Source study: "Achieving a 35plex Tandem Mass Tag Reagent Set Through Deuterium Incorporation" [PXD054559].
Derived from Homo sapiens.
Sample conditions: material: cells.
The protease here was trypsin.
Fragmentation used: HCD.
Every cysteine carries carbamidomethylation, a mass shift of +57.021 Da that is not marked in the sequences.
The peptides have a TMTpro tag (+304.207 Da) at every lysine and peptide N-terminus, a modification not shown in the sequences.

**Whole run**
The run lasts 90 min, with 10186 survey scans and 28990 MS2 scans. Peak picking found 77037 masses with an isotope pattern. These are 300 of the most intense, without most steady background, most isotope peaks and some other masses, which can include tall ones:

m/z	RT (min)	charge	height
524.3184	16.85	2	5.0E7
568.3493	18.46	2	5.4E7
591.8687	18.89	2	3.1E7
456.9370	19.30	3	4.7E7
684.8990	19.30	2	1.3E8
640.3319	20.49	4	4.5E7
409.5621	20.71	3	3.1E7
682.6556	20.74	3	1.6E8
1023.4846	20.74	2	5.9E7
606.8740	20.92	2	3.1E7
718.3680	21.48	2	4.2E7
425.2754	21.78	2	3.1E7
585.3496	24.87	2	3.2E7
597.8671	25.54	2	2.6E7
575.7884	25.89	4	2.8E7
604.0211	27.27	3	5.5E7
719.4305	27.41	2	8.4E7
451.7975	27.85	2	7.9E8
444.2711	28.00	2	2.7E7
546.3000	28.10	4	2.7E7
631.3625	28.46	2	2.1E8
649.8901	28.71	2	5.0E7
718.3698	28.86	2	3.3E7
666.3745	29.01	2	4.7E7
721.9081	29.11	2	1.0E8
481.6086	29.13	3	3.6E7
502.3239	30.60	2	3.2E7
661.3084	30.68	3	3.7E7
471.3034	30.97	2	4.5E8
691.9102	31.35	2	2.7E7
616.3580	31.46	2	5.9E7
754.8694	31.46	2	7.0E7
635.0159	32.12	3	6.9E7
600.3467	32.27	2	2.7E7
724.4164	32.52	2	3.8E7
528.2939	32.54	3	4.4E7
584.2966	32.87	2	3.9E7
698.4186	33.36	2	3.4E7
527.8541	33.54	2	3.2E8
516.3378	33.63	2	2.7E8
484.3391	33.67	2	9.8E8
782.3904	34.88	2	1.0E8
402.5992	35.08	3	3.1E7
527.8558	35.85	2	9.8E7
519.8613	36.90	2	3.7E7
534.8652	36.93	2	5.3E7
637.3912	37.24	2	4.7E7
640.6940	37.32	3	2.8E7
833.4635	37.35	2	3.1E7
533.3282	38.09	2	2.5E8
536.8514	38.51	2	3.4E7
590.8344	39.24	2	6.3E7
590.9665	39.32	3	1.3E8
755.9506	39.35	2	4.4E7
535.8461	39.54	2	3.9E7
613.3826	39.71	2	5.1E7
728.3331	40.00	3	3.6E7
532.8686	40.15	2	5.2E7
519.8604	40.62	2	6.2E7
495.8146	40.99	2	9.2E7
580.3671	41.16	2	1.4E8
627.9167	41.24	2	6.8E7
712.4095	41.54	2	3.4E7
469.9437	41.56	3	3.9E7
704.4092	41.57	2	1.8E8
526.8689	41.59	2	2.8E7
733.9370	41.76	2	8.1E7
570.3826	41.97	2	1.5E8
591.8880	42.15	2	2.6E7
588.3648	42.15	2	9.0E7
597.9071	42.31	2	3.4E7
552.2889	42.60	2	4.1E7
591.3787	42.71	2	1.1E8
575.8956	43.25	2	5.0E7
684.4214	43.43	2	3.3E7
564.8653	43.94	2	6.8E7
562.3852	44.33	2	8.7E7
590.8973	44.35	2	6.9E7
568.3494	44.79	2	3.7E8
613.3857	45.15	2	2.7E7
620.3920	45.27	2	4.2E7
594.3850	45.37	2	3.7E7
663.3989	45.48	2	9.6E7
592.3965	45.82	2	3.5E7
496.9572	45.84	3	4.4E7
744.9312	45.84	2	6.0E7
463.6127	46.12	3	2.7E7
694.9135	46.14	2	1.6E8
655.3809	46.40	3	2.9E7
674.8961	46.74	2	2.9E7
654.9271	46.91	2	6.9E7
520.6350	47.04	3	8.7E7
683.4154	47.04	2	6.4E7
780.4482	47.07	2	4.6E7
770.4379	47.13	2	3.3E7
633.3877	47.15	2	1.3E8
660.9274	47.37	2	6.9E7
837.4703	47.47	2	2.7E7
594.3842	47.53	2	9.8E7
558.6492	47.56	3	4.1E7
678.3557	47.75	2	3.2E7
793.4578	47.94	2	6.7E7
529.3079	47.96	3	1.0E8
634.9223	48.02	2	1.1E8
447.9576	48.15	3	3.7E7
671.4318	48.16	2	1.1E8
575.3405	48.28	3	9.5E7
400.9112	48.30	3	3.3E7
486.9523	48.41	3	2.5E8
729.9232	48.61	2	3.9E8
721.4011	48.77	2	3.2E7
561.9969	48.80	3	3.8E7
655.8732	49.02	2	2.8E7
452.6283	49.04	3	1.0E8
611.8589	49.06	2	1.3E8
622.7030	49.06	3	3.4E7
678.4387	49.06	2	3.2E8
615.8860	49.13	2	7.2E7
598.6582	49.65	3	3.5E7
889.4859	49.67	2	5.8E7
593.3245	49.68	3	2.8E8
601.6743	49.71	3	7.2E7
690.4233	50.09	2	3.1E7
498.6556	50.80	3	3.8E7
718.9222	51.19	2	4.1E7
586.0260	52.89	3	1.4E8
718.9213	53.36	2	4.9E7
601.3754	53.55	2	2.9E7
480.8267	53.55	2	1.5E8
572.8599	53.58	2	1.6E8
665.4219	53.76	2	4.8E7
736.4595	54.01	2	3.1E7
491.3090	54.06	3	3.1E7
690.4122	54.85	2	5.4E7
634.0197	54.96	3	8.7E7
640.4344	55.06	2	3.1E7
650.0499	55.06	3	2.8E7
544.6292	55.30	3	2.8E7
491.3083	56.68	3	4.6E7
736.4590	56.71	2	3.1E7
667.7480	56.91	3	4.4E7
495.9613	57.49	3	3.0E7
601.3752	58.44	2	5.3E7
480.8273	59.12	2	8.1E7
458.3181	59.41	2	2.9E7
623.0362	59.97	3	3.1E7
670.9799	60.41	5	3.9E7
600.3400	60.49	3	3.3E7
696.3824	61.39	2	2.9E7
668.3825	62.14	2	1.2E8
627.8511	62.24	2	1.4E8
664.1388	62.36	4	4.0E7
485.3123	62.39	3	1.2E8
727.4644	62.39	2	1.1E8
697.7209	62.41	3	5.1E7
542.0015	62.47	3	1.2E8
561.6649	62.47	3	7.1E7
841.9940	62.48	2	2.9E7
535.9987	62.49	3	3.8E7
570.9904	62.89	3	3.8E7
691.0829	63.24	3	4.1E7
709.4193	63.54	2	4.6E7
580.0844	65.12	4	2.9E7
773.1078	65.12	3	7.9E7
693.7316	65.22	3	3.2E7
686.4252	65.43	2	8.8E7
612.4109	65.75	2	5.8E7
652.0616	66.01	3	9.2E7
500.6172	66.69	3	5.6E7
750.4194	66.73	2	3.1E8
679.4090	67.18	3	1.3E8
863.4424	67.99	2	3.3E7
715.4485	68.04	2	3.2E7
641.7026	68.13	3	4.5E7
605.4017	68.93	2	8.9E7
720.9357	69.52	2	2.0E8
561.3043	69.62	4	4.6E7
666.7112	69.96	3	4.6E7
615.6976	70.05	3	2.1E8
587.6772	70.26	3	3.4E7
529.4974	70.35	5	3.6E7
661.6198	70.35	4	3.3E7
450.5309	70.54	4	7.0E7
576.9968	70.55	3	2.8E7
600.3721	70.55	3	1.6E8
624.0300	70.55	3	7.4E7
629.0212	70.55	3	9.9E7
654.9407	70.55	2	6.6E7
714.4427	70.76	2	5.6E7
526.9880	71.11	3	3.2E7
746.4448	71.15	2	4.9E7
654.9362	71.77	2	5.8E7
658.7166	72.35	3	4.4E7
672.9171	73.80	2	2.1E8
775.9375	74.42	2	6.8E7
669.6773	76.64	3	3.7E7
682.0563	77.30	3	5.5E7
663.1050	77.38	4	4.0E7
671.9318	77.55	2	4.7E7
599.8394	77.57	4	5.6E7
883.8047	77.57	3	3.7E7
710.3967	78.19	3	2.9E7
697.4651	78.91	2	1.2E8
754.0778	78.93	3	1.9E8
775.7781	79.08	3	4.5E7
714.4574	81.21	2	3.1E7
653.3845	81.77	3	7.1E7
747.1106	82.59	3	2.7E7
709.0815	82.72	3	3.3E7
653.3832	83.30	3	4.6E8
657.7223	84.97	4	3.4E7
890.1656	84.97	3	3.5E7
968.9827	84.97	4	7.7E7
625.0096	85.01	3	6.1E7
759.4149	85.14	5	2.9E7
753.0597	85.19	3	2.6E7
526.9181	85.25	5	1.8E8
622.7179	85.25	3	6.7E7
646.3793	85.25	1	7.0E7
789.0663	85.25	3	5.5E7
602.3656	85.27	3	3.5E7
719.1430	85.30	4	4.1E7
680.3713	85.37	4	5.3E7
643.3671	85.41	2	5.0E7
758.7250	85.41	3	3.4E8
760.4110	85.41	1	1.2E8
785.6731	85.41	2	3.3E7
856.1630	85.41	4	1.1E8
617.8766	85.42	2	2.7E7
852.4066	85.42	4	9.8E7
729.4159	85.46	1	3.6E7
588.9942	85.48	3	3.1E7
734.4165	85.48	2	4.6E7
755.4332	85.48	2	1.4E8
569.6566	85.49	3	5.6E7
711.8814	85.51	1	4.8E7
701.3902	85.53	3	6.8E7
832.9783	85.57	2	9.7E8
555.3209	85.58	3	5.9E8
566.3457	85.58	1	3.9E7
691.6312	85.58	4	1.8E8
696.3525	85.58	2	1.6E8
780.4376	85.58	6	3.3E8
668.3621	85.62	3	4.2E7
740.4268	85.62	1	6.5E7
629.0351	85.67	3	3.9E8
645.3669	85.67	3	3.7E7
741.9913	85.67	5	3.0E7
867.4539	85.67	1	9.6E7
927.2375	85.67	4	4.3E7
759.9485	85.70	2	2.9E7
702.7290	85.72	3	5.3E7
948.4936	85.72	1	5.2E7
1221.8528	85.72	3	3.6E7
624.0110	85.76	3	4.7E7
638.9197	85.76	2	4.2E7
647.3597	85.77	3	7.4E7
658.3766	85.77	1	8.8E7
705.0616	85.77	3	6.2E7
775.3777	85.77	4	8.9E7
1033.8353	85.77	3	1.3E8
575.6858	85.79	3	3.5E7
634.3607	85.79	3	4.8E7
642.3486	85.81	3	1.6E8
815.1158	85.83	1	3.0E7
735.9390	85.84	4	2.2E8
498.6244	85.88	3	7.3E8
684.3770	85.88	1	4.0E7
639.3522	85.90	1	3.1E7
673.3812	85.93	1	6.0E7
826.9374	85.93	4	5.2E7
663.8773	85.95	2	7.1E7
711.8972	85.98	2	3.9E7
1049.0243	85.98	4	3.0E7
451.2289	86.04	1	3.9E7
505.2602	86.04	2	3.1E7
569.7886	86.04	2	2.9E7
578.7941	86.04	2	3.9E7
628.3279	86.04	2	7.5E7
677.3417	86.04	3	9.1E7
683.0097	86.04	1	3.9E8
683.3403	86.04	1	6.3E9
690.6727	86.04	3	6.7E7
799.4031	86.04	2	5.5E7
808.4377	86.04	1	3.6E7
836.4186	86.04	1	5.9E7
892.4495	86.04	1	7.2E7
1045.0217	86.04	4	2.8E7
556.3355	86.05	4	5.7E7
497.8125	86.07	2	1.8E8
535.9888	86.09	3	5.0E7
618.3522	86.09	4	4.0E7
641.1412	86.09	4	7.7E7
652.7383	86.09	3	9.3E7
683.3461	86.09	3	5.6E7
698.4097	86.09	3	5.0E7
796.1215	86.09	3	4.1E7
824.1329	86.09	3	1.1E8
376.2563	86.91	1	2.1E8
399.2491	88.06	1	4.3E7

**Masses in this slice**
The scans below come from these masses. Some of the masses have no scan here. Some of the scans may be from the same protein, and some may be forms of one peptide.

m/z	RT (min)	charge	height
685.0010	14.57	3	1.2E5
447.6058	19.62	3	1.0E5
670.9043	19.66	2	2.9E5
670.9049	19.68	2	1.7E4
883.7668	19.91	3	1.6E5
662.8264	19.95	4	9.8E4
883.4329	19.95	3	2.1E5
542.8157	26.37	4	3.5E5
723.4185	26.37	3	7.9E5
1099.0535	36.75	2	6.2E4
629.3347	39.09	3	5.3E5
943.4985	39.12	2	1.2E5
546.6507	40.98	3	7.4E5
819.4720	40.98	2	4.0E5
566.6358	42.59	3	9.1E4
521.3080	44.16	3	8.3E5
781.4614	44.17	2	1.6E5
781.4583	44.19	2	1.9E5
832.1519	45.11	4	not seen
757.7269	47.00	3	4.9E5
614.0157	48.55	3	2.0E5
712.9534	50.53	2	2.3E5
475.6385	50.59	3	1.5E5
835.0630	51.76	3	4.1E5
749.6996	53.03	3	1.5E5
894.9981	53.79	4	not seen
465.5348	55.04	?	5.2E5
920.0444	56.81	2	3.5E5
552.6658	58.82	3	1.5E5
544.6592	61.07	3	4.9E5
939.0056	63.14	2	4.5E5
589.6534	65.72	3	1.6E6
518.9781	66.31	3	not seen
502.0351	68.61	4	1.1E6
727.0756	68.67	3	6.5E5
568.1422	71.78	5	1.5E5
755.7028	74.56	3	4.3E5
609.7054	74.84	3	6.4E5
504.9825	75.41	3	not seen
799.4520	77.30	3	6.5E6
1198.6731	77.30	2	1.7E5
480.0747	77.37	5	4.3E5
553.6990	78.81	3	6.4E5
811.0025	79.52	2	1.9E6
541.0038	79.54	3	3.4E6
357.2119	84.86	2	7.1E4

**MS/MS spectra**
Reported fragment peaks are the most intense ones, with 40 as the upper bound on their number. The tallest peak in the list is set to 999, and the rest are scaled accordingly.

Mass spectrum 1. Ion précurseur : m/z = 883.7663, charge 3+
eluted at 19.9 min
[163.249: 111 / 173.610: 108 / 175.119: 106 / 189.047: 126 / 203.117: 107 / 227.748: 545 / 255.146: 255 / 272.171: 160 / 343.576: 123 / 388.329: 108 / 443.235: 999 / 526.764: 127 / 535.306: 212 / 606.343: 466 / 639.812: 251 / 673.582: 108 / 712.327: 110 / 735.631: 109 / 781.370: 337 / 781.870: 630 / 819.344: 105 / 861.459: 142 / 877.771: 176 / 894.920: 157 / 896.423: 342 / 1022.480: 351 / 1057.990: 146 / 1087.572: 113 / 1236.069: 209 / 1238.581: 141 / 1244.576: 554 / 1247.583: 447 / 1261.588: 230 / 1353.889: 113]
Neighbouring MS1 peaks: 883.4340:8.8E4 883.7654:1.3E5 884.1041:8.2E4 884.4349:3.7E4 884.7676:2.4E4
Likeliest peptide: TEAPGTPEGPEPERPSPGDGNPR with an M+1 precursor (prob. 99%)
Protein: Solute carrier family 12 member 7 (SLC12A7, Q9Y666)
Ion assignments:
175.119,y1
255.146,y2-17
272.171,y2
443.235,y4
526.764,y10^2
535.306,b2
606.343,b3
639.812,y12^2
712.327,y7
781.370,y15^2
781.870,y15^2 13C
861.459,b6
896.423,y9
1087.572,b8
1261.588,y12-17

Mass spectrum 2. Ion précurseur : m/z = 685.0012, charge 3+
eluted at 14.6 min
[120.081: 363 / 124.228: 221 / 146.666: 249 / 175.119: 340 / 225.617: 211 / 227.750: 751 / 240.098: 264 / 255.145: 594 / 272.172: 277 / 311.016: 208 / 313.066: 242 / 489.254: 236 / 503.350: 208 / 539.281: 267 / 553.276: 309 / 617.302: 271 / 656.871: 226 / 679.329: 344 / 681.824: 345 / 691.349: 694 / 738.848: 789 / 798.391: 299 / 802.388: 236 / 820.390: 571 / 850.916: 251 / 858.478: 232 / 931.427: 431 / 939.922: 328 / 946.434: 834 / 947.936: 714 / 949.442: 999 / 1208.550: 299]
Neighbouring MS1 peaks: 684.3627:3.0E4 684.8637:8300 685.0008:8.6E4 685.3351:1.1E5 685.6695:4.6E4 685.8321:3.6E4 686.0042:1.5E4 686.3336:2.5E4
Likeliest peptide: REEEEQQEGGFASPR (prob. 99%)
Protein: E3 ubiquitin-protein ligase UHRF1 (UHRF1, Q96T88)
Ion assignments:
120.081,Imm-F
175.119,y1
255.145,y2-17
272.172,y2
489.254,b5^2
553.276,b6^2
617.302,b7^2
679.329,parent-17^3
681.824,b8^2
691.349,y7
738.848,b10^2
802.388,y8-18
820.390,y8
931.427,y9-17

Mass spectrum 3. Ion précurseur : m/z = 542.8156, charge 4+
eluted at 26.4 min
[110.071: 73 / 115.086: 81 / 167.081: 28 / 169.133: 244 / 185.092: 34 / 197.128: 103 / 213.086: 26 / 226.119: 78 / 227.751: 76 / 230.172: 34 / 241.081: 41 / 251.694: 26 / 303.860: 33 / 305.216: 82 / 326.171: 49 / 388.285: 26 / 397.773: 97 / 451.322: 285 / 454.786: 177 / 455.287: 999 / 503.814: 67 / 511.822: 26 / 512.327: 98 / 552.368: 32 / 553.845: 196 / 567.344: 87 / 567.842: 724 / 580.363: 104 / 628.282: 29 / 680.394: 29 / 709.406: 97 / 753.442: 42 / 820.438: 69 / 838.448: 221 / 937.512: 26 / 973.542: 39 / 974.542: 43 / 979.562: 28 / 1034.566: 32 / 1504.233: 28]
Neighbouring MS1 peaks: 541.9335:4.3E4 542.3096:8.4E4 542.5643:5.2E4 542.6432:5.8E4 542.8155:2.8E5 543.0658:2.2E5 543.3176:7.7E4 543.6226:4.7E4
Likeliest peptide: GKDPQPVEEEK (prob. 99%)
Protein: Small integral membrane protein 12 (SMIM12, Q96EX1)
Ion assignments:
169.133,int. PV-28
185.092,int. DP-28
197.128,int. PV
213.086,int. DP
226.119,int. PQ
305.216,whole tag
326.171,int. PVE
397.773,b2^2
451.322,y1
455.287,b3^2
503.814,b4^2
567.842,b5^2
580.363,y2
709.406,y3
820.438,y4-18
838.448,y4
937.512,y5
1034.566,y6

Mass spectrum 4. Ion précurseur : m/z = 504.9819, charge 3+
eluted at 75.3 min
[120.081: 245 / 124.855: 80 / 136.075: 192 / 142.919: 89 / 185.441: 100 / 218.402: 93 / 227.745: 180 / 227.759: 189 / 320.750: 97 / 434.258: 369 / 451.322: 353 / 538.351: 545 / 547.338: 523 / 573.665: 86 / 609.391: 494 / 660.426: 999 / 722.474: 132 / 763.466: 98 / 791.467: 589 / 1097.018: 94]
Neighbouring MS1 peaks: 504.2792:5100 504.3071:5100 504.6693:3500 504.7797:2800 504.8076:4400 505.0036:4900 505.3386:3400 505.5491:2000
Likeliest peptide: EILMIASK (prob. 99%)
Protein: Protein SPT2 homolog (SPTY2D1, Q68D10)
Ion assignments:
434.258,b1
451.322,y1
538.351,y2
547.338,b2
609.391,y3
660.426,b3
722.474,y4
791.467,b4

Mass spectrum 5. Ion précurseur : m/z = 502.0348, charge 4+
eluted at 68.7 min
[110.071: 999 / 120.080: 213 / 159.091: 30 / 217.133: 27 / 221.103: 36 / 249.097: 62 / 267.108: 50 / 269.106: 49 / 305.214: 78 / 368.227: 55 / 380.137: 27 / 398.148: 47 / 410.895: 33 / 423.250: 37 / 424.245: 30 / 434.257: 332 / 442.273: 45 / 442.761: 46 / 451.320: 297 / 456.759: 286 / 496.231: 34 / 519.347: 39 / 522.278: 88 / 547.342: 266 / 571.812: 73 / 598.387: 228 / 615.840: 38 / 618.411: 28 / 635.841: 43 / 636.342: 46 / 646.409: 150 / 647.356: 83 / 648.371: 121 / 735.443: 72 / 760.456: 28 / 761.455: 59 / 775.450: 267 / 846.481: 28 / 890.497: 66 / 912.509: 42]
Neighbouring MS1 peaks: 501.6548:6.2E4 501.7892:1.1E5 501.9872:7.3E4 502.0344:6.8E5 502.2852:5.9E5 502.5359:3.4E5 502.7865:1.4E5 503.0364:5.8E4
Likeliest peptide: EIVEHMVQHFK (prob. 99%)
Protein: Protein argonaute-2 (AGO2, Q9UKV8)
Ion assignments:
110.071,Imm-H
120.080,Imm-F
249.097,int. EH-18
267.108,int. EH
269.106,int. HM
305.214,whole tag
368.227,y3^2
380.137,int. EHM-18
398.148,int. EHM
410.895,y7^3
434.257,b1
451.320,y1
456.759,b5^2
496.231,int. HMVQ
519.347,a2
522.278,b6^2
547.342,b2
571.812,b7^2
598.387,y2
615.840,y7^2
618.411,a3
635.841,b8^2
636.342,b8^2 13C
646.409,b3
735.443,y3
775.450,b4
846.481,y4-17
912.509,b5

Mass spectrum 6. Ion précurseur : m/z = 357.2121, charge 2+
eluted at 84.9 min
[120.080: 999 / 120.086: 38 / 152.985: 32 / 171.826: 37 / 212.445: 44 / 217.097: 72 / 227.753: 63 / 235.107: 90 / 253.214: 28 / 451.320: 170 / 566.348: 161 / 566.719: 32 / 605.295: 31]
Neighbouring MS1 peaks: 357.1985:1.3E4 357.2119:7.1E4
Likeliest peptide: unknown

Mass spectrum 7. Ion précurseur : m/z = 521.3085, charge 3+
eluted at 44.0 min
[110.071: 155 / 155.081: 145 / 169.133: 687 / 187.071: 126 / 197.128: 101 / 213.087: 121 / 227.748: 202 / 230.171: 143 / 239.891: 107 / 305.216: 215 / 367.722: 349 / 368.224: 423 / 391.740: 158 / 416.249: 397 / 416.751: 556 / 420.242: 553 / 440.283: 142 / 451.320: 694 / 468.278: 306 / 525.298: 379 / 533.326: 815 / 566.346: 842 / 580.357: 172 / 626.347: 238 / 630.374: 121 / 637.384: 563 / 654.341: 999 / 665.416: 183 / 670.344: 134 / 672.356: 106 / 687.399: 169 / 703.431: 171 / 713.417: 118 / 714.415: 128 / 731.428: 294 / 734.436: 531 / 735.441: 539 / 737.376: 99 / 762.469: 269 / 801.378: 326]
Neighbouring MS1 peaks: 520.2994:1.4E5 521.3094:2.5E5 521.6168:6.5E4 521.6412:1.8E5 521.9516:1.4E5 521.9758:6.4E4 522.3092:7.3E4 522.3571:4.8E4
Likeliest peptide: DLPTPPGEK (prob. 99%)
Protein: Valine--tRNA ligase (VARS1, P26640)
Ion assignments:
305.216,whole tag
367.722,y4^2
416.249,y5^2
420.242,b1
451.320,y1
533.326,b2
580.357,y2
630.374,b3
637.384,y3
703.431,a4
713.417,b4-18
731.428,b4
734.436,y4

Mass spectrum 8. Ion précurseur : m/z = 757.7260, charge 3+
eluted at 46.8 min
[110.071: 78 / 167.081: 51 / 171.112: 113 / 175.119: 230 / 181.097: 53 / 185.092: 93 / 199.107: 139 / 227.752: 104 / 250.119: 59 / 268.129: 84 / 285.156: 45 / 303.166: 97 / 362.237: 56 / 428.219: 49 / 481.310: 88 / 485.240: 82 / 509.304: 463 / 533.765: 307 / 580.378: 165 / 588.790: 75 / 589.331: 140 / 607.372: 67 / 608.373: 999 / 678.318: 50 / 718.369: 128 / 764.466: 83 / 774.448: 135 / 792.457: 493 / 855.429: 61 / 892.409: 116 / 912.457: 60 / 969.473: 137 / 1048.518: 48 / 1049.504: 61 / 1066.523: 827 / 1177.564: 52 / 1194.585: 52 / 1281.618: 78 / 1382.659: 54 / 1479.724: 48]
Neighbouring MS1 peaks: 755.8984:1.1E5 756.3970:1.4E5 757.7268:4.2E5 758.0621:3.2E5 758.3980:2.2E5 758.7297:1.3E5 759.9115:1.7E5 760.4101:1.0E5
Likeliest peptide: GFVPSPTSQPGGHESLVDR (prob. 99%)
Protein: Valine--tRNA ligase (VARS1, P26640)
Ion assignments:
110.071,Imm-H
167.081,int. PS-18
171.112,int. PT-28
175.119,y1
181.097,int. PT-18
185.092,int. PS
199.107,int. PT
362.237,b1
428.219,y7^2
481.310,a2
485.240,y9^2
509.304,b2
533.765,y10^2
580.378,a3
588.790,y11-18^2
589.331,y5
608.373,b3
718.369,y6
764.466,a5
774.448,b5-18
792.457,b5
855.429,y7
912.457,y8
969.473,y9
1048.518,y10-18
1049.504,y10-17
1066.523,y10
1177.564,y11-17
1194.585,y11
1281.618,y12
1382.659,y13
1479.724,y14

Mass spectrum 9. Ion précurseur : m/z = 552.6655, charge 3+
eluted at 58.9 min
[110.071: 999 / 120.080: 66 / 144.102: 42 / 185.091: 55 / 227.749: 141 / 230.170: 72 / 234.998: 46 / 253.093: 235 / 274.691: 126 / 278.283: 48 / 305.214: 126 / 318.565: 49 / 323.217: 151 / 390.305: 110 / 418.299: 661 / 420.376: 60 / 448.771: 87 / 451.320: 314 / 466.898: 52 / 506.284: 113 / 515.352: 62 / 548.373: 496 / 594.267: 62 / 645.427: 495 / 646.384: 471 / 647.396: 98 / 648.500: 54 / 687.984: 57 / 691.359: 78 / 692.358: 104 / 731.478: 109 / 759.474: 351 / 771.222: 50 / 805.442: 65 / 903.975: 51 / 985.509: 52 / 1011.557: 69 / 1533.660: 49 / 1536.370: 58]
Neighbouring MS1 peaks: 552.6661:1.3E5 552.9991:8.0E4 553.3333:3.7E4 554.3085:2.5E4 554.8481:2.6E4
Likeliest peptide: LPMLHDPPK (prob. 99%)
Protein: Zinc finger protein 512B (ZNF512B, Q96KM6)
Ion assignments:
110.071,Imm-H
253.093,int. HD
274.691,y2^2
305.214,whole tag
323.217,y3^2
390.305,a1
418.299,b1
448.771,b5^2
451.320,y1
506.284,b6^2
515.352,b2
548.373,y2
594.267,int. PMLHD
645.427,y3
731.478,a4
759.474,b4
1011.557,b6

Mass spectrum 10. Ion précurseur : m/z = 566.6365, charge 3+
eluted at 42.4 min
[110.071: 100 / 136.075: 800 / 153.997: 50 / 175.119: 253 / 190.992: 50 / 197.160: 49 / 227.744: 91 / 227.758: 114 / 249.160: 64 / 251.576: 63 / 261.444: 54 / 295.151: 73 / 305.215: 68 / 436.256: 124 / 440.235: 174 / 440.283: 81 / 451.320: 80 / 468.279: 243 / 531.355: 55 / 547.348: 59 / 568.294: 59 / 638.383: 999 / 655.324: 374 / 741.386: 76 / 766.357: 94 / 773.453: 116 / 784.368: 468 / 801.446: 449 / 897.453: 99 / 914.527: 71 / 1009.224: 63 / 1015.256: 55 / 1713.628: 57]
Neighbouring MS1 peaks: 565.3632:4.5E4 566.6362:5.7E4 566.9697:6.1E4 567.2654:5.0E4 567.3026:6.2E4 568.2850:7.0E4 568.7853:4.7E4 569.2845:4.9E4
Likeliest peptide: YVAYIESQGAHR (prob. 99%)
Protein: Lysine-specific demethylase 4B (KDM4B, O94953)
Ion assignments:
110.071,Imm-H
136.075,Imm-Y
175.119,y1
295.151,y2-17
305.215,whole tag
440.235,y4
440.283,a1
468.279,b1
568.294,y5
638.383,b3
655.324,y6
766.357,y7-18
773.453,a4
784.368,y7
801.446,b4
897.453,y8
914.527,b5

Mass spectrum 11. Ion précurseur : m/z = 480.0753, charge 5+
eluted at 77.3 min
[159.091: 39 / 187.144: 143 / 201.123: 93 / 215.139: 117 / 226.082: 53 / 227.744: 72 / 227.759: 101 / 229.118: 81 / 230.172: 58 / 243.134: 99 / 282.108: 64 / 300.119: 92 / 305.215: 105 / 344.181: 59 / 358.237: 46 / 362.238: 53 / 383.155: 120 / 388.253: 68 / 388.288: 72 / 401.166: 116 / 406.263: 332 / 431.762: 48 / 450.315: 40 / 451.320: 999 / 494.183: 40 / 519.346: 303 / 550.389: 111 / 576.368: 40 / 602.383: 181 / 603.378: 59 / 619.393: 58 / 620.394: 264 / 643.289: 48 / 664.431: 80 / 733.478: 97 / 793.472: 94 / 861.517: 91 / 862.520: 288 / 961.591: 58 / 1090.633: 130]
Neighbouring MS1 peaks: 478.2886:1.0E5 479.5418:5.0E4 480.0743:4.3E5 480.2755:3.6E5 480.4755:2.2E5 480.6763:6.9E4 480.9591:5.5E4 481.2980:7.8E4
Likeliest peptide: TITLEVEPSDTIENVK (prob. 99%)
Protein: Ubiquitin-ribosomal protein eS31 fusion protein (RPS27A, P62979) (or a close relative)
Ion assignments:
187.144,int. IT-28
201.123,int. EV-28
215.139,int. IT
229.118,int. EV
243.134,int. LE
282.108,int. PSD-18
300.119,int. PSD
305.215,whole tag
344.181,int. TLE
401.166,int. PSDT
406.263,b1
451.320,y1
519.346,b2
550.389,y2
602.383,b3-18
620.394,b3
664.431,y3
733.478,b4
793.472,y4
862.520,b5
961.591,b6
1090.633,b7

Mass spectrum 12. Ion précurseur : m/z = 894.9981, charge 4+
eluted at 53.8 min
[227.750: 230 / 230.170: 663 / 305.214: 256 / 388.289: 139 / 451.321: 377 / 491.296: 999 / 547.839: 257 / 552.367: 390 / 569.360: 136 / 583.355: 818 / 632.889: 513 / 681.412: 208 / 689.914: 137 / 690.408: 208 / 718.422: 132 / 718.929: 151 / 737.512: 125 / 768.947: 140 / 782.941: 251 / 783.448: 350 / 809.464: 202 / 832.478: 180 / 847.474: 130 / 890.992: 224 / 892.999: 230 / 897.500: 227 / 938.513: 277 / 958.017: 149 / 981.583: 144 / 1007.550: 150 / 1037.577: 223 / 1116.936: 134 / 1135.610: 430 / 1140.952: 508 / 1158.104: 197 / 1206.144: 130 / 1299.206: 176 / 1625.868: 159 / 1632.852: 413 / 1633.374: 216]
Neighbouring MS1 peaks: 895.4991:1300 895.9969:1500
Likeliest peptide: KEDIAVNGEVEGKEEVEQETK (prob. 99%)
Protein: Neurofilament medium polypeptide (NEFM, P07197)
Ion assignments:
305.214,whole tag
451.321,y1
491.296,b3^2
547.839,b4^2
552.367,y2
583.355,b5^2
632.889,b6^2
681.412,y3
689.914,b7^2
718.422,b8^2
718.929,b8^2 13C
737.512,b1
782.941,b9^2
783.448,b9^2 13C
809.464,y4
832.478,b10^2
847.474,b15^3
892.999,y10^2
938.513,y5
981.583,b3
1037.577,y6

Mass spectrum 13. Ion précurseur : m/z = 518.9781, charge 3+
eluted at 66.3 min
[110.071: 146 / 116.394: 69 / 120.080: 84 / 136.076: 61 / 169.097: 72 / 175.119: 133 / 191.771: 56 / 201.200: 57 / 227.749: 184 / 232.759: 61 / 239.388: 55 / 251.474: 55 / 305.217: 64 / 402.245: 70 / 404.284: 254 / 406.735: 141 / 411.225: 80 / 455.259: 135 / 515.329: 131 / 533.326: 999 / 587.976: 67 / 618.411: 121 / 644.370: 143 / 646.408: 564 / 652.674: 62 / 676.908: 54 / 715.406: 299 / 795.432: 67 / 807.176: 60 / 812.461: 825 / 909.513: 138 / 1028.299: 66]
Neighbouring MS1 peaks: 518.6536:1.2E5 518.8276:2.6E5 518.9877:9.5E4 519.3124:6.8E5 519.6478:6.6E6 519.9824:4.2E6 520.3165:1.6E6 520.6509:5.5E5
Likeliest peptide: VELPPAELVQR (prob. 99%)
Protein: SURP and G-patch domain-containing protein 1 (SUGP1, Q8IWZ8)
Ion assignments:
169.097,int. PA
175.119,y1
402.245,y3
404.284,b1
406.735,y7^2
411.225,int. PAEL
455.259,y8^2
515.329,y4
533.326,b2
618.411,a3
644.370,y5
646.408,b3
715.406,y6
795.432,y7-17
812.461,y7
909.513,y8

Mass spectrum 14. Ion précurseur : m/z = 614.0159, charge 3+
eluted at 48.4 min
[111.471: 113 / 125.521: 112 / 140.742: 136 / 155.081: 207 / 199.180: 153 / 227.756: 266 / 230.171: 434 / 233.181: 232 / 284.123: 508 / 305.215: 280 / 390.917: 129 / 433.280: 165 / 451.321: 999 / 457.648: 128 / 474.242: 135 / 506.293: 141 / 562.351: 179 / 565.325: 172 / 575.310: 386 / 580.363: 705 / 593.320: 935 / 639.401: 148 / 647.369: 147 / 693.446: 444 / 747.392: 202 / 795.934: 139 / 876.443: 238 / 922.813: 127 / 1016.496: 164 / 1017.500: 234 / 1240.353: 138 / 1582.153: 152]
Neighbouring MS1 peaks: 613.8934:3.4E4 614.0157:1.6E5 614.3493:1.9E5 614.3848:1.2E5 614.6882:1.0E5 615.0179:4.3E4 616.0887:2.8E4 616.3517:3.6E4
Likeliest peptide: NSSPGEASLLEK (prob. 99%)
Protein: Nucleolar protein 8 (NOL8, Q76FK4)
Ion assignments:
155.081,int. PG
284.123,int. PGE
305.215,whole tag
451.321,y1
506.293,b2
562.351,y2-18
565.325,a3
575.310,b3-18
580.363,y2
593.320,b3
693.446,y3
747.392,b5
876.443,b6
1016.496,b8-18

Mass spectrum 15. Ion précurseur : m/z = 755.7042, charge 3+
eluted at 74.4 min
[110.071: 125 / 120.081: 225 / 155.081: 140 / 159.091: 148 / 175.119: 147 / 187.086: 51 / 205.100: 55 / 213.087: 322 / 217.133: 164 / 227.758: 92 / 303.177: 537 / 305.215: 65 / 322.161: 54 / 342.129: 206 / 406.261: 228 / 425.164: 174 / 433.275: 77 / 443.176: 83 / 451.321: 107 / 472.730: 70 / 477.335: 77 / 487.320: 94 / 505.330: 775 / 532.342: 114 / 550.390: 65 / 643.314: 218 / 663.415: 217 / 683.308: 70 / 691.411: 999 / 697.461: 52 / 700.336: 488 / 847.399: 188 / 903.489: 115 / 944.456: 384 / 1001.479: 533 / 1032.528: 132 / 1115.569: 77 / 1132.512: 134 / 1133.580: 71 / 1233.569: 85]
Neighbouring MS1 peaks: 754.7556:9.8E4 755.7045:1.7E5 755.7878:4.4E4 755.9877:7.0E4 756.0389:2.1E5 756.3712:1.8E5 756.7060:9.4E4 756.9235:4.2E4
Likeliest peptide: TVWPDETMGPFGPQDQR (prob. 99%)
Protein: Cobalamin trafficking protein CblD (MMADHC, Q9H3L0)
Ion assignments:
120.081,Imm-F
155.081,int. GP
159.091,Imm-W
175.119,y1
213.087,int. PD
303.177,y2
305.215,whole tag
322.161,y5^2
342.129,int. PDE
406.261,b1
443.176,int. PDET
472.730,y8^2
477.335,a2
487.320,b2-18
505.330,b2
643.314,y5
663.415,a3
683.308,y6-17
691.411,b3
700.336,y6
847.399,y7
903.489,b5
944.456,y8
1001.479,y9
1032.528,b6
1115.569,b7-18
1132.512,y10
1133.580,b7
1233.569,y11

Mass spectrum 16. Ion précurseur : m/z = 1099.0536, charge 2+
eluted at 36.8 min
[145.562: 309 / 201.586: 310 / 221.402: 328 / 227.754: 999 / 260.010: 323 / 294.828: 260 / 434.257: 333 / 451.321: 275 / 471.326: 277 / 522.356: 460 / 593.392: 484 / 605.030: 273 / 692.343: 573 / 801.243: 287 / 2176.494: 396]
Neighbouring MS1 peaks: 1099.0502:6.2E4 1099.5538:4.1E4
Likeliest peptide: EEEPEAEEEEVAAK (prob. 90%)
Protein: Neurofilament medium polypeptide (NEFM, P07197)
Ion assignments:
434.257,b1
451.321,y1
522.356,y2
593.392,y3
692.343,b3

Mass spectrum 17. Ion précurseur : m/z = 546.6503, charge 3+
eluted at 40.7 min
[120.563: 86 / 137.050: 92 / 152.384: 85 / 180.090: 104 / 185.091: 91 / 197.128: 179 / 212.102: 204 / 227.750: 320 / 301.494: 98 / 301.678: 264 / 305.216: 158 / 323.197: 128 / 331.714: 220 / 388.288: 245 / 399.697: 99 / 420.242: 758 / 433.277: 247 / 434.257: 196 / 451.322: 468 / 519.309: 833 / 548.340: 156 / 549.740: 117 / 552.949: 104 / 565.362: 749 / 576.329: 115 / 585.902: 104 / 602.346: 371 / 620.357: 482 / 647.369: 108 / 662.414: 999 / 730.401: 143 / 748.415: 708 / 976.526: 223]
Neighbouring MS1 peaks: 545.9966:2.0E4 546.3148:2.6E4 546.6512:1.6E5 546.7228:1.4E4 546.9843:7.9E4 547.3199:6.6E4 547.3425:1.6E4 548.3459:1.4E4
Likeliest peptide: DVTQLDPNK (prob. 99%)
Protein: FAS-associated factor 1 (FAF1, Q9UNN5)
Ion assignments:
212.102,int. PN
305.216,whole tag
323.197,y3-17^2
331.714,y3^2
420.242,b1
451.322,y1
519.309,b2
548.340,y2-17
565.362,y2
602.346,b3-18
620.357,b3
662.414,y3
730.401,b4-18
748.415,b4
976.526,b6

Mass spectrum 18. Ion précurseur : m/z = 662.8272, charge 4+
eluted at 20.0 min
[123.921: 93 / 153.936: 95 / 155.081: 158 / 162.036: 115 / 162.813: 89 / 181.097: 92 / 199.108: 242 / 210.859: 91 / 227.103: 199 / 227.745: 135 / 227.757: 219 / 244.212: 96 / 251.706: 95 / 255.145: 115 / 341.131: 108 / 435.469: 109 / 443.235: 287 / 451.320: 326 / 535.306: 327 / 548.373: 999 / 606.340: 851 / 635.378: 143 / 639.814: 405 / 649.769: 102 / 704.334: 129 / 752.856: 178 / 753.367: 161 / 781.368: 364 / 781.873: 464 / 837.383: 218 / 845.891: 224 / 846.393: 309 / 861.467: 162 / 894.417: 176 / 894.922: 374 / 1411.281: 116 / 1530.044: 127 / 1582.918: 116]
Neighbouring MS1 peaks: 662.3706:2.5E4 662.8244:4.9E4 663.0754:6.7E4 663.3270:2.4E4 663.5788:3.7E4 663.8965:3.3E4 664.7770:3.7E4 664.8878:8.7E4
Likeliest peptide: TEAPGTPEGPEPERPSPGDGNPR (prob. 90%)
Protein: Solute carrier family 12 member 7 (SLC12A7, Q9Y666)
Ion assignments:
255.145,y2-17
443.235,y4
535.306,b2
606.340,b3
639.814,y12^2
704.334,y13^2
752.856,y14^2
781.368,y15^2
781.873,y15^2 13C
837.383,y16-17^2
845.891,y16^2
846.393,y16^2 13C
861.467,b6
894.417,y17^2
894.922,y17^2 13C

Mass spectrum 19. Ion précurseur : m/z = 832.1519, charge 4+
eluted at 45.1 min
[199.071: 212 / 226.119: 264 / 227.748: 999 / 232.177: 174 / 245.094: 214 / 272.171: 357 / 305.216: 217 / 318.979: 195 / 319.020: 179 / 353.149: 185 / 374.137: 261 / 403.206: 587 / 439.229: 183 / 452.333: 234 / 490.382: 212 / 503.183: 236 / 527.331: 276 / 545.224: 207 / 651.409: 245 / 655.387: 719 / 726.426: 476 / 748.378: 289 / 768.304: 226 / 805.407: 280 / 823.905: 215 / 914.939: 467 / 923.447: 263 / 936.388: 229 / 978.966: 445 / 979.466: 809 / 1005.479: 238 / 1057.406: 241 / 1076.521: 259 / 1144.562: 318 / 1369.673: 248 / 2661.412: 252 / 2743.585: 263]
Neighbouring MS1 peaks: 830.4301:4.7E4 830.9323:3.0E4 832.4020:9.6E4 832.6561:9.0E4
Likeliest peptide: EENAGAEAAQSLSHEQPQDSSEAGAAALPR (prob. 90%)
Protein: Protein TASOR (TASOR, Q9UK61)
Ion assignments:
272.171,y2
305.216,whole tag
527.331,y5
655.387,y7
726.426,y8
748.378,b4
805.407,b5
914.939,b15^2
978.966,b16^2
979.466,b16^2 13C
1005.479,b7
1076.521,b8
1144.562,y12
1369.673,y14

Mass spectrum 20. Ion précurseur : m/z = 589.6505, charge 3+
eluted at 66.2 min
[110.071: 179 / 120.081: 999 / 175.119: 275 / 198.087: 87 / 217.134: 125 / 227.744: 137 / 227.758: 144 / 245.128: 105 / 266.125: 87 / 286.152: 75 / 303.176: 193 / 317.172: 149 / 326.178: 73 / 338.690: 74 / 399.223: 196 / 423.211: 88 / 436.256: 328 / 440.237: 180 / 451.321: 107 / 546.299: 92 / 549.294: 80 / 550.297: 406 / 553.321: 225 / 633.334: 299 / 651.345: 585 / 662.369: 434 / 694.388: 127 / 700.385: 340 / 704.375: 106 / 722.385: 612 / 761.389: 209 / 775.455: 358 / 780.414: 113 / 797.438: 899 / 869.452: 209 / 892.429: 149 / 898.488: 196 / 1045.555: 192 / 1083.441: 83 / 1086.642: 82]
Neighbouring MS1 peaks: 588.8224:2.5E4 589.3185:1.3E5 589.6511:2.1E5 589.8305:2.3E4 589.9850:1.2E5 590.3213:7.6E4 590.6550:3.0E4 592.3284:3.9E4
Likeliest peptide: MNTAFTPFLHQR (prob. 99%)
Protein: Folliculin (FLCN, Q8NFG4)
Ion assignments:
110.071,Imm-H
120.081,Imm-F
175.119,y1
217.134,int. PF-28
245.128,int. PF
266.125,int. HQ
286.152,y2-17
303.176,y2
399.223,y6^2
423.211,y3-17
436.256,b1
440.237,y3
550.297,b2
553.321,y4
633.334,b3-18
651.345,b3
694.388,a4
700.385,y5
704.375,b4-18
722.385,b4
780.414,y6-17
797.438,y6
869.452,b5
898.488,y7
1045.555,y8

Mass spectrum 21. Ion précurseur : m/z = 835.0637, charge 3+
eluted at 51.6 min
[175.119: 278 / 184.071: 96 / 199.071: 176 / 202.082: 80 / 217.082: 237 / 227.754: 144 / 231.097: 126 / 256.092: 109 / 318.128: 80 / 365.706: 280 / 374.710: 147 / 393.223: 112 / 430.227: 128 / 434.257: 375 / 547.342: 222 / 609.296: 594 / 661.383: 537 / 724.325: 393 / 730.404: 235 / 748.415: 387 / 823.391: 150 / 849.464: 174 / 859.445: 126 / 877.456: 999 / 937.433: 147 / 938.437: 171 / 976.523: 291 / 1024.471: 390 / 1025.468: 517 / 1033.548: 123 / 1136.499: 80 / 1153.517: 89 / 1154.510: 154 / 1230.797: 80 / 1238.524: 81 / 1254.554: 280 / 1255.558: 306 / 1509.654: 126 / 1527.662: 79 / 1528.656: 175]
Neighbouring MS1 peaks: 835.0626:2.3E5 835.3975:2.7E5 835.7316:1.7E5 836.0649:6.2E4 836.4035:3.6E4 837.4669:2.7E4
Likeliest peptide: ELNSEVGSETESNVDSEFAR (prob. 99%)
Protein: Dystrobrevin alpha (DTNA, Q9Y4J8)
Ion assignments:
175.119,y1
184.071,int. NS-18
199.071,int. SE-18
202.082,int. NS
217.082,int. SE
231.097,int. ET
318.128,int. SET
393.223,y3
434.257,b1
547.342,b2
609.296,y5
661.383,b3
724.325,y6
730.404,b4-18
748.415,b4
823.391,y7
849.464,a5
859.445,b5-18
877.456,b5
937.433,y8
938.437,y8 13C
976.523,b6
1024.471,y9
1033.548,b7
1136.499,y10-17
1153.517,y10
1254.554,y11
1255.558,y11 13C
1509.654,y14-18
1527.662,y14

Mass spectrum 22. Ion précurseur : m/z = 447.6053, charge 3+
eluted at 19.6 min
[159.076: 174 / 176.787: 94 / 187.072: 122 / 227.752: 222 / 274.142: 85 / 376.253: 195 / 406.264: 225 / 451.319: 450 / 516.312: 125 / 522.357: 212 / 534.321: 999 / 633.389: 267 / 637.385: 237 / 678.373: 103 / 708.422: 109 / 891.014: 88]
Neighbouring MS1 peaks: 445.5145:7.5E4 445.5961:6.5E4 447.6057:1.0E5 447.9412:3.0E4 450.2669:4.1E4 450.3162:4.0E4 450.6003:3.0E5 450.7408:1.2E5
Likeliest peptide: TQVADAK (prob. 99%)
Protein: Inter-alpha-trypsin inhibitor heavy chain H2 (ITIH2, P19823)
Ion assignments:
159.076,int. AD-28
187.072,int. AD
406.264,b1
451.319,y1
516.312,b2-18
522.357,y2
534.321,b2
633.389,b3
637.385,y3
708.422,y4

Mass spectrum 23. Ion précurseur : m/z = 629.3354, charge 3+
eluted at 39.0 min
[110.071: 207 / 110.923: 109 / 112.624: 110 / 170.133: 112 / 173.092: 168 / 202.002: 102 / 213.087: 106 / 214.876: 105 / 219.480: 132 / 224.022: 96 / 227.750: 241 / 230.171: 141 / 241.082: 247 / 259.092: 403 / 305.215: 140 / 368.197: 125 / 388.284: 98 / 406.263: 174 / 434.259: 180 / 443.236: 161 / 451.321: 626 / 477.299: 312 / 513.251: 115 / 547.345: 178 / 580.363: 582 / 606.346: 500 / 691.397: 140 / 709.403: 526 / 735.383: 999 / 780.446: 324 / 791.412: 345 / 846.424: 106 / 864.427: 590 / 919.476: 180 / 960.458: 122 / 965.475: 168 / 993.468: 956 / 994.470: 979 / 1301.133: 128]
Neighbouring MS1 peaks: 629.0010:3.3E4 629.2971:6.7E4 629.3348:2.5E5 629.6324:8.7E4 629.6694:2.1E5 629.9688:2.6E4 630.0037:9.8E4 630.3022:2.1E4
Likeliest peptide: TAEEEELAEEK (prob. 99%)
Protein: Nucleolar protein 8 (NOL8, Q76FK4)
Ion assignments:
241.082,int. EE-18
259.092,int. EE
305.215,whole tag
406.263,b1
451.321,y1
477.299,b2
580.363,y2
606.346,b3
691.397,y3-18
709.403,y3
735.383,b4
780.446,y4
846.424,b5-18
864.427,b5
965.475,a6
993.468,b6
994.470,b6 13C

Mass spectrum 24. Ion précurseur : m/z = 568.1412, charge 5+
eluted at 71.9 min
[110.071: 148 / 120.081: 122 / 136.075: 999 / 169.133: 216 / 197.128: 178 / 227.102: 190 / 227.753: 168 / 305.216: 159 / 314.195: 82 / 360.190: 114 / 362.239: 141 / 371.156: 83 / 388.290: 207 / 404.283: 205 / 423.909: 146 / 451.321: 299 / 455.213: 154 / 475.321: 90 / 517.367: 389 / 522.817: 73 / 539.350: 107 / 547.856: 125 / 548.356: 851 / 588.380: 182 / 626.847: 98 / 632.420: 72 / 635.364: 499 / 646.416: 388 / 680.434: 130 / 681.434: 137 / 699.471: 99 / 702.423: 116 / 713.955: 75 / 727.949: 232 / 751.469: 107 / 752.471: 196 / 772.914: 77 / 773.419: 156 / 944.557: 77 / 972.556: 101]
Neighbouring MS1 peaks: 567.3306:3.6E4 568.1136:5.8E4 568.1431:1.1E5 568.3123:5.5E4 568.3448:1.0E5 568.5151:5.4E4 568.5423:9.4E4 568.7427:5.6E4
Likeliest peptide: GISTKPVYIPEVELNHK (prob. 99%)
Protein: E3 ubiquitin/ISG15 ligase TRIM25 (TRIM25, Q14258)
Ion assignments:
110.071,Imm-H
136.075,Imm-Y
169.133,int. PV-28
197.128,int. PV
227.102,int. PE
305.216,whole tag
360.190,int. PVY
362.239,b1
423.909,y8^3
451.321,y1
455.213,int. PEVE
475.321,b2
539.350,b5-18^2
548.356,b5^2
588.380,y2
626.847,y8-17^2
635.364,y8^2
646.416,b7^2
702.423,y3
727.949,b8^2
944.557,y5

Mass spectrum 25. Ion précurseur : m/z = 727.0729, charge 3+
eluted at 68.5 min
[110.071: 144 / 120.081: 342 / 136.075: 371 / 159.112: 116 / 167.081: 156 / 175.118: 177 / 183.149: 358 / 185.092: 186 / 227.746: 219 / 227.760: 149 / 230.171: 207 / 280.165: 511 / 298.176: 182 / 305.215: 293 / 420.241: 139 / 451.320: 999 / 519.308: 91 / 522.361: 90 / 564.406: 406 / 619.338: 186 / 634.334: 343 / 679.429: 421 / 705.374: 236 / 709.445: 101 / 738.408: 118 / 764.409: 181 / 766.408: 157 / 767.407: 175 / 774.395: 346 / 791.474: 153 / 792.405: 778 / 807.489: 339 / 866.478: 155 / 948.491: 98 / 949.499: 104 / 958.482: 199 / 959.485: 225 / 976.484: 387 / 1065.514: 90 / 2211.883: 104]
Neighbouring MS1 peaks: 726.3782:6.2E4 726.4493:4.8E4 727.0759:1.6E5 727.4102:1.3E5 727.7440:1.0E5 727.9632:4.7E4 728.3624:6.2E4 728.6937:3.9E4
Likeliest peptide: DVDASPSPLSVQDLK (prob. 99%)
Protein: SURP and G-patch domain-containing protein 1 (SUGP1, Q8IWZ8)
Ion assignments:
167.081,int. SP-18
185.092,int. SP
280.165,int. SPL-18
298.176,int. SPL
305.215,whole tag
420.241,b1
451.320,y1
519.308,b2
564.406,y2
634.334,b3
679.429,y3
705.374,b4
764.409,a5
774.395,b5-18
792.405,b5
807.489,y4
948.491,a7
949.499,a7 13C
958.482,b7-18
959.485,b7-18 13C
976.484,b7

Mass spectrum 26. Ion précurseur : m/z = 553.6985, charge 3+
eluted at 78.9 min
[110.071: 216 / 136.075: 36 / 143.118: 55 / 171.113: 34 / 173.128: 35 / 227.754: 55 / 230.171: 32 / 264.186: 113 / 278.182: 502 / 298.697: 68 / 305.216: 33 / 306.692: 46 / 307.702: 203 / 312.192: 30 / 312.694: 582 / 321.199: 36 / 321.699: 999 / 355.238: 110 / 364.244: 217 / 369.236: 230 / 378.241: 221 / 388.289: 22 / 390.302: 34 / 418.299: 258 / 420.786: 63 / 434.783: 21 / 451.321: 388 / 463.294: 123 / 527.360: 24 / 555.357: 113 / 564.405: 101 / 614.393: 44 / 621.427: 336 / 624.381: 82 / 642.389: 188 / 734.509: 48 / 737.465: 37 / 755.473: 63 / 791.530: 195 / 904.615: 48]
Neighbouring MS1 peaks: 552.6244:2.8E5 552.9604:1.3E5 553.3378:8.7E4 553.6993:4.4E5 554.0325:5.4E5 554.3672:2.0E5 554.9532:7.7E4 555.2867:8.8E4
Likeliest peptide: LHSLIGLGIK (prob. 99%)
Protein: Nucleolar protein 8 (NOL8, Q76FK4)
Ion assignments:
110.071,Imm-H
143.118,int. IG-28
171.113,int. IG
278.182,b2^2
305.216,whole tag
312.694,b3-18^2
321.699,b3^2
369.236,b4-18^2
378.241,b4^2
390.302,a1
418.299,b1
434.783,b5^2
451.321,y1
463.294,b6^2
527.360,a2
555.357,b2
564.405,y2
614.393,a3
621.427,y3
624.381,b3-18
642.389,b3
734.509,y4
737.465,b4-18
755.473,b4
791.530,y5
904.615,y6

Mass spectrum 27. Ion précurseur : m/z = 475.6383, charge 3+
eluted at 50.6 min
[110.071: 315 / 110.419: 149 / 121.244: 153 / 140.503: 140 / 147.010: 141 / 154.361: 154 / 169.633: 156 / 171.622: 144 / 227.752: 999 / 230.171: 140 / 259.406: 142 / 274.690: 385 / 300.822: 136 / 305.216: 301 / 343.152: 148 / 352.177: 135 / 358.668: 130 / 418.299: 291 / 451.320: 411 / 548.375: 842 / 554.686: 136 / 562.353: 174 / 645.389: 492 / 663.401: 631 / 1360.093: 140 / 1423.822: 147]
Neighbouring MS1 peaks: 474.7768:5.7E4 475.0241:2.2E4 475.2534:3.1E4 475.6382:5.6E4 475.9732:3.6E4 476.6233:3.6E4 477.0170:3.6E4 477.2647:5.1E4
Likeliest peptide: LGSTLTPK (prob. 99%)
Protein: Transforming acidic coiled-coil-containing protein 1 (TACC1, O75410)
Ion assignments:
274.690,y2^2
305.216,whole tag
418.299,b1
451.320,y1
548.375,y2
562.353,b3
645.389,b4-18
663.401,b4

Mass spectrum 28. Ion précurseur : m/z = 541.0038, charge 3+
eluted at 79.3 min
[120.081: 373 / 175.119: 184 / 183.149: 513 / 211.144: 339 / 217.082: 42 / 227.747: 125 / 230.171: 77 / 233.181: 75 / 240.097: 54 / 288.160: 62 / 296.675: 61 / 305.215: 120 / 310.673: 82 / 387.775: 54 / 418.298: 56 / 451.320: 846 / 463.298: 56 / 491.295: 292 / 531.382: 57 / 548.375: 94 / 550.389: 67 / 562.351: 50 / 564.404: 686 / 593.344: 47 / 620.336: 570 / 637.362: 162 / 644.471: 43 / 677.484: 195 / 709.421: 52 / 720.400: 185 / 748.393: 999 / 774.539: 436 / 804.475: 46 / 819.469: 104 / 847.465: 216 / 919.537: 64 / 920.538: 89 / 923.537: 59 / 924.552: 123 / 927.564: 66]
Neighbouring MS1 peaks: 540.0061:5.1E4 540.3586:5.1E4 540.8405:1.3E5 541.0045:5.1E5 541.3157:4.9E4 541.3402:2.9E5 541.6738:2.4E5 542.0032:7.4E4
Likeliest peptide: WEQVPLIK (prob. 99%)
Protein: Thymidylate kinase (DTYMK, P23919)
Ion assignments:
183.149,int. PL-28
211.144,int. PL
305.215,whole tag
387.775,y4^2
451.320,y1
463.298,a1
491.295,b1
564.404,y2
620.336,b2
677.484,y3
720.400,a3
748.393,b3
774.539,y4
819.469,a4
847.465,b4

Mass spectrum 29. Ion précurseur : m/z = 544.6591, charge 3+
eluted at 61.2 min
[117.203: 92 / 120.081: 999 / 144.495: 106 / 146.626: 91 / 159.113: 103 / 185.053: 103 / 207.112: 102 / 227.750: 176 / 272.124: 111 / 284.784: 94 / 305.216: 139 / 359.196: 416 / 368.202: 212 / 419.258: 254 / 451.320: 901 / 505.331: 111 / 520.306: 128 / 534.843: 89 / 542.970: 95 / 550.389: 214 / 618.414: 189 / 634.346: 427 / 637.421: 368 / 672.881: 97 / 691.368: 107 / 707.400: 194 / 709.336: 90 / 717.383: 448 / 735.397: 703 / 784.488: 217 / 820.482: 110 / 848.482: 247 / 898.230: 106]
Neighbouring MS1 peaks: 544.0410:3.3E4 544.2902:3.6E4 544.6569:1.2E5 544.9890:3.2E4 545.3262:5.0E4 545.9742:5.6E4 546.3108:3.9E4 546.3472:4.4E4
Likeliest peptide: NTNTLFSVK (prob. 99%)
Protein: DNA-binding protein SATB1 (SATB1, Q01826)
Ion assignments:
120.081,Imm-F
305.216,whole tag
419.258,b1
451.320,y1
520.306,b2
550.389,y2
634.346,b3
637.421,y3
707.400,a4
717.383,b4-18
735.397,b4
784.488,y4
820.482,a5
848.482,b5

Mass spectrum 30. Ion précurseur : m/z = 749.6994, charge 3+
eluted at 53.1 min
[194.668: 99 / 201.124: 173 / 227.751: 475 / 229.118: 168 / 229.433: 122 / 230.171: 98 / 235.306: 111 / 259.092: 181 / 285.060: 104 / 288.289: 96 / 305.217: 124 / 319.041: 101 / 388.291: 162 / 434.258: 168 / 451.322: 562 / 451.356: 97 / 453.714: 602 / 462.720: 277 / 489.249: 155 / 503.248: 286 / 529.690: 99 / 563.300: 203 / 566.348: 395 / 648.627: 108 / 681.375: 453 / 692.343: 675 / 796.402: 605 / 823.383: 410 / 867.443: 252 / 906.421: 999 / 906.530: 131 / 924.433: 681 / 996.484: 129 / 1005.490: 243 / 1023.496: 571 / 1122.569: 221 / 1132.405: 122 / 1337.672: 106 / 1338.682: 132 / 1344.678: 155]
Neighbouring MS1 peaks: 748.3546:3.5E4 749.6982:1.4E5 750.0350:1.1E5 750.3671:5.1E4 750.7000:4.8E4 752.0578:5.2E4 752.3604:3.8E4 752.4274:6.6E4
Likeliest peptide: EEEMTVVEEADDDK (prob. 99%)
Protein: Beta-catenin-like protein 1 (CTNNBL1, Q8WYA6)
Ion assignments:
201.124,int. TV
229.118,int. VE
259.092,int. EE
305.217,whole tag
434.258,b1
451.322,y1
563.300,b2
566.348,y2
681.375,y3
692.343,b3
796.402,y4
823.383,b4
867.443,y5
906.421,b5-18
924.433,b5
996.484,y6
1005.490,b6-18
1023.496,b6
1122.569,b7

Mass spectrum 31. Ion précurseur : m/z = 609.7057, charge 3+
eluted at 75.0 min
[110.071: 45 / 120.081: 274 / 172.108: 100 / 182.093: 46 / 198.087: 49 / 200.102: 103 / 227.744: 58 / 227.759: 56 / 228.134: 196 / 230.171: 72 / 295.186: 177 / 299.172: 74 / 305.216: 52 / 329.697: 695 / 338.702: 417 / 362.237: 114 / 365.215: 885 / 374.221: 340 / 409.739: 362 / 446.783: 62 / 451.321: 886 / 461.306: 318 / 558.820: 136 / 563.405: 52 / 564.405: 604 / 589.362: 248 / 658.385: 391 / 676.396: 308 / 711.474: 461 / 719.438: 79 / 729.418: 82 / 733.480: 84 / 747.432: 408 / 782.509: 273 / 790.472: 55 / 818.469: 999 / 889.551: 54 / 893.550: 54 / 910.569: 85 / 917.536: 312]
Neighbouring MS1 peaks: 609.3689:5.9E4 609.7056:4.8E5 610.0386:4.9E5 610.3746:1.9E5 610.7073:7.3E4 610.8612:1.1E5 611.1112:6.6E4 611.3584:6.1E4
Likeliest peptide: GVQSAAVQAFLK (prob. 99%)
Protein: Protein SPT2 homolog (SPTY2D1, Q68D10)
Ion assignments:
120.081,Imm-F
172.108,int. QA-28
200.102,int. QA
228.134,int. VQ
299.172,int. AVQ
305.216,whole tag
362.237,b1
451.321,y1
461.306,b2
564.405,y2
589.362,b3
658.385,b4-18
676.396,b4
711.474,y3
719.438,a5
729.418,b5-18
747.432,b5
782.509,y4
790.472,a6
818.469,b6
893.550,y5-17
910.569,y5
917.536,b7

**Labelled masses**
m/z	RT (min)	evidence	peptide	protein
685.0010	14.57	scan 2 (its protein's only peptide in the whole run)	REEEEQQEGGFASPR	UHRF1 (rests on one peptide)
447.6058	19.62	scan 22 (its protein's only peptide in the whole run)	TQVADAK	ITIH2 (rests on one peptide)
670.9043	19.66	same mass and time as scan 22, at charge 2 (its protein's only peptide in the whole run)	TQVADAK	ITIH2 (rests on one peptide)
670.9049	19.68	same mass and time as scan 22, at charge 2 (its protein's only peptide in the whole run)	TQVADAK	ITIH2 (rests on one peptide)
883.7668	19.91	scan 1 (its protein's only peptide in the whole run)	TEAPGTPEGPEPERPSPGDGNPR with an M+1 precursor	SLC12A7 (rests on one peptide)
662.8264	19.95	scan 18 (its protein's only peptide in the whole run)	TEAPGTPEGPEPERPSPGDGNPR	SLC12A7 (rests on one peptide)
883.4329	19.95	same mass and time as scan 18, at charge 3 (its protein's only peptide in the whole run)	TEAPGTPEGPEPERPSPGDGNPR	SLC12A7 (rests on one peptide)
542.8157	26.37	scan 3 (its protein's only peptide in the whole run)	GKDPQPVEEEK	SMIM12 (rests on one peptide)
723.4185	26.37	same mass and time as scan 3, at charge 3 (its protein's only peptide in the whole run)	GKDPQPVEEEK	SMIM12 (rests on one peptide)
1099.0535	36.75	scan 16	EEEPEAEEEEVAAK	NEFM
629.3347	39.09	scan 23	TAEEEELAEEK	NOL8
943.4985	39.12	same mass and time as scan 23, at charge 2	TAEEEELAEEK	NOL8
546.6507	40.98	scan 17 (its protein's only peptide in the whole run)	DVTQLDPNK	FAF1 (rests on one peptide)
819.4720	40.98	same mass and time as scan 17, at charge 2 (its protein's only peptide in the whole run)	DVTQLDPNK	FAF1 (rests on one peptide)
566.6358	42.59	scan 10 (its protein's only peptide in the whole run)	YVAYIESQGAHR	KDM4B (rests on one peptide)
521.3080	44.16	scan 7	DLPTPPGEK	VARS1
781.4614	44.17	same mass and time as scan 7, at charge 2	DLPTPPGEK	VARS1
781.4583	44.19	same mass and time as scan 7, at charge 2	DLPTPPGEK	VARS1
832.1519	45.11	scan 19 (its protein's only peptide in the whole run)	EENAGAEAAQSLSHEQPQDSSEAGAAALPR	TASOR (rests on one peptide)
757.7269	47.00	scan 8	GFVPSPTSQPGGHESLVDR	VARS1
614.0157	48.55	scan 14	NSSPGEASLLEK	NOL8
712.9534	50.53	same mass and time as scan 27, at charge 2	LGSTLTPK	TACC1
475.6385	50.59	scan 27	LGSTLTPK	TACC1
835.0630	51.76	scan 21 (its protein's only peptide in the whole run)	ELNSEVGSETESNVDSEFAR	DTNA (rests on one peptide)
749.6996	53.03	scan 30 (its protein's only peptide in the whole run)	EEEMTVVEEADDDK	CTNNBL1 (rests on one peptide)
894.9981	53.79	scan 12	KEDIAVNGEVEGKEEVEQETK	NEFM
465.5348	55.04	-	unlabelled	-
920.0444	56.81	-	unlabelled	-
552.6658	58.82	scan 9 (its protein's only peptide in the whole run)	LPMLHDPPK	ZNF512B (rests on one peptide)
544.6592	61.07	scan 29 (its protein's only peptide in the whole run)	NTNTLFSVK	SATB1 (rests on one peptide)
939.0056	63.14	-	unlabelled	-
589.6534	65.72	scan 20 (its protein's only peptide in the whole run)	MNTAFTPFLHQR	FLCN (rests on one peptide)
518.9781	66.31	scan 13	VELPPAELVQR	SUGP1
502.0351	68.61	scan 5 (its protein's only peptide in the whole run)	EIVEHMVQHFK	AGO2 (rests on one peptide)
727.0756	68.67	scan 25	DVDASPSPLSVQDLK	SUGP1
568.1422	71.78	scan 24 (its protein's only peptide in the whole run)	GISTKPVYIPEVELNHK	TRIM25 (rests on one peptide)
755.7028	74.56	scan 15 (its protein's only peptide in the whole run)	TVWPDETMGPFGPQDQR	MMADHC (rests on one peptide)
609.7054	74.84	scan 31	GVQSAAVQAFLK	SPTY2D1
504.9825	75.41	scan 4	EILMIASK	SPTY2D1
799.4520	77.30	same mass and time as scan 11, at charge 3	TITLEVEPSDTIENVK	RPS27A (or a close relative)
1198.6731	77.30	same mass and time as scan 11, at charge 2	TITLEVEPSDTIENVK	RPS27A (or a close relative)
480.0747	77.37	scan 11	TITLEVEPSDTIENVK	RPS27A (or a close relative)
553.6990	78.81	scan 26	LHSLIGLGIK	NOL8
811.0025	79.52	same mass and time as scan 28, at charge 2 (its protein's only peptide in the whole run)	WEQVPLIK	DTYMK (rests on one peptide)
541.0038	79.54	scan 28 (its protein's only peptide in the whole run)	WEQVPLIK	DTYMK (rests on one peptide)
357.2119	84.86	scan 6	unlabelled	-

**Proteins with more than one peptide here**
- Scans 4 and 31: 2 peptides of Protein SPT2 homolog (SPTY2D1, Q68D10). These scans cover residues 5-12 and 38-49 of its 685 residues.
- Scans 7 and 8: 2 peptides of Valine--tRNA ligase (VARS1, P26640). These scans cover residues 281-289 and 967-985 of its 1264 residues.
- Scans 12 and 16: 2 peptides of Neurofilament medium polypeptide (NEFM, P07197). These scans cover residues 496-509 and 797-817 of its 916 residues.
- Scans 13 and 25: 2 peptides of SURP and G-patch domain-containing protein 1 (SUGP1, Q8IWZ8). These scans cover residues 394-419 of its 645 residues.
- Scans 14, 23 and 26: 3 peptides of Nucleolar protein 8 (NOL8, Q76FK4). These scans cover residues 348-357, 902-912 and 1097-1108 of its 1167 residues.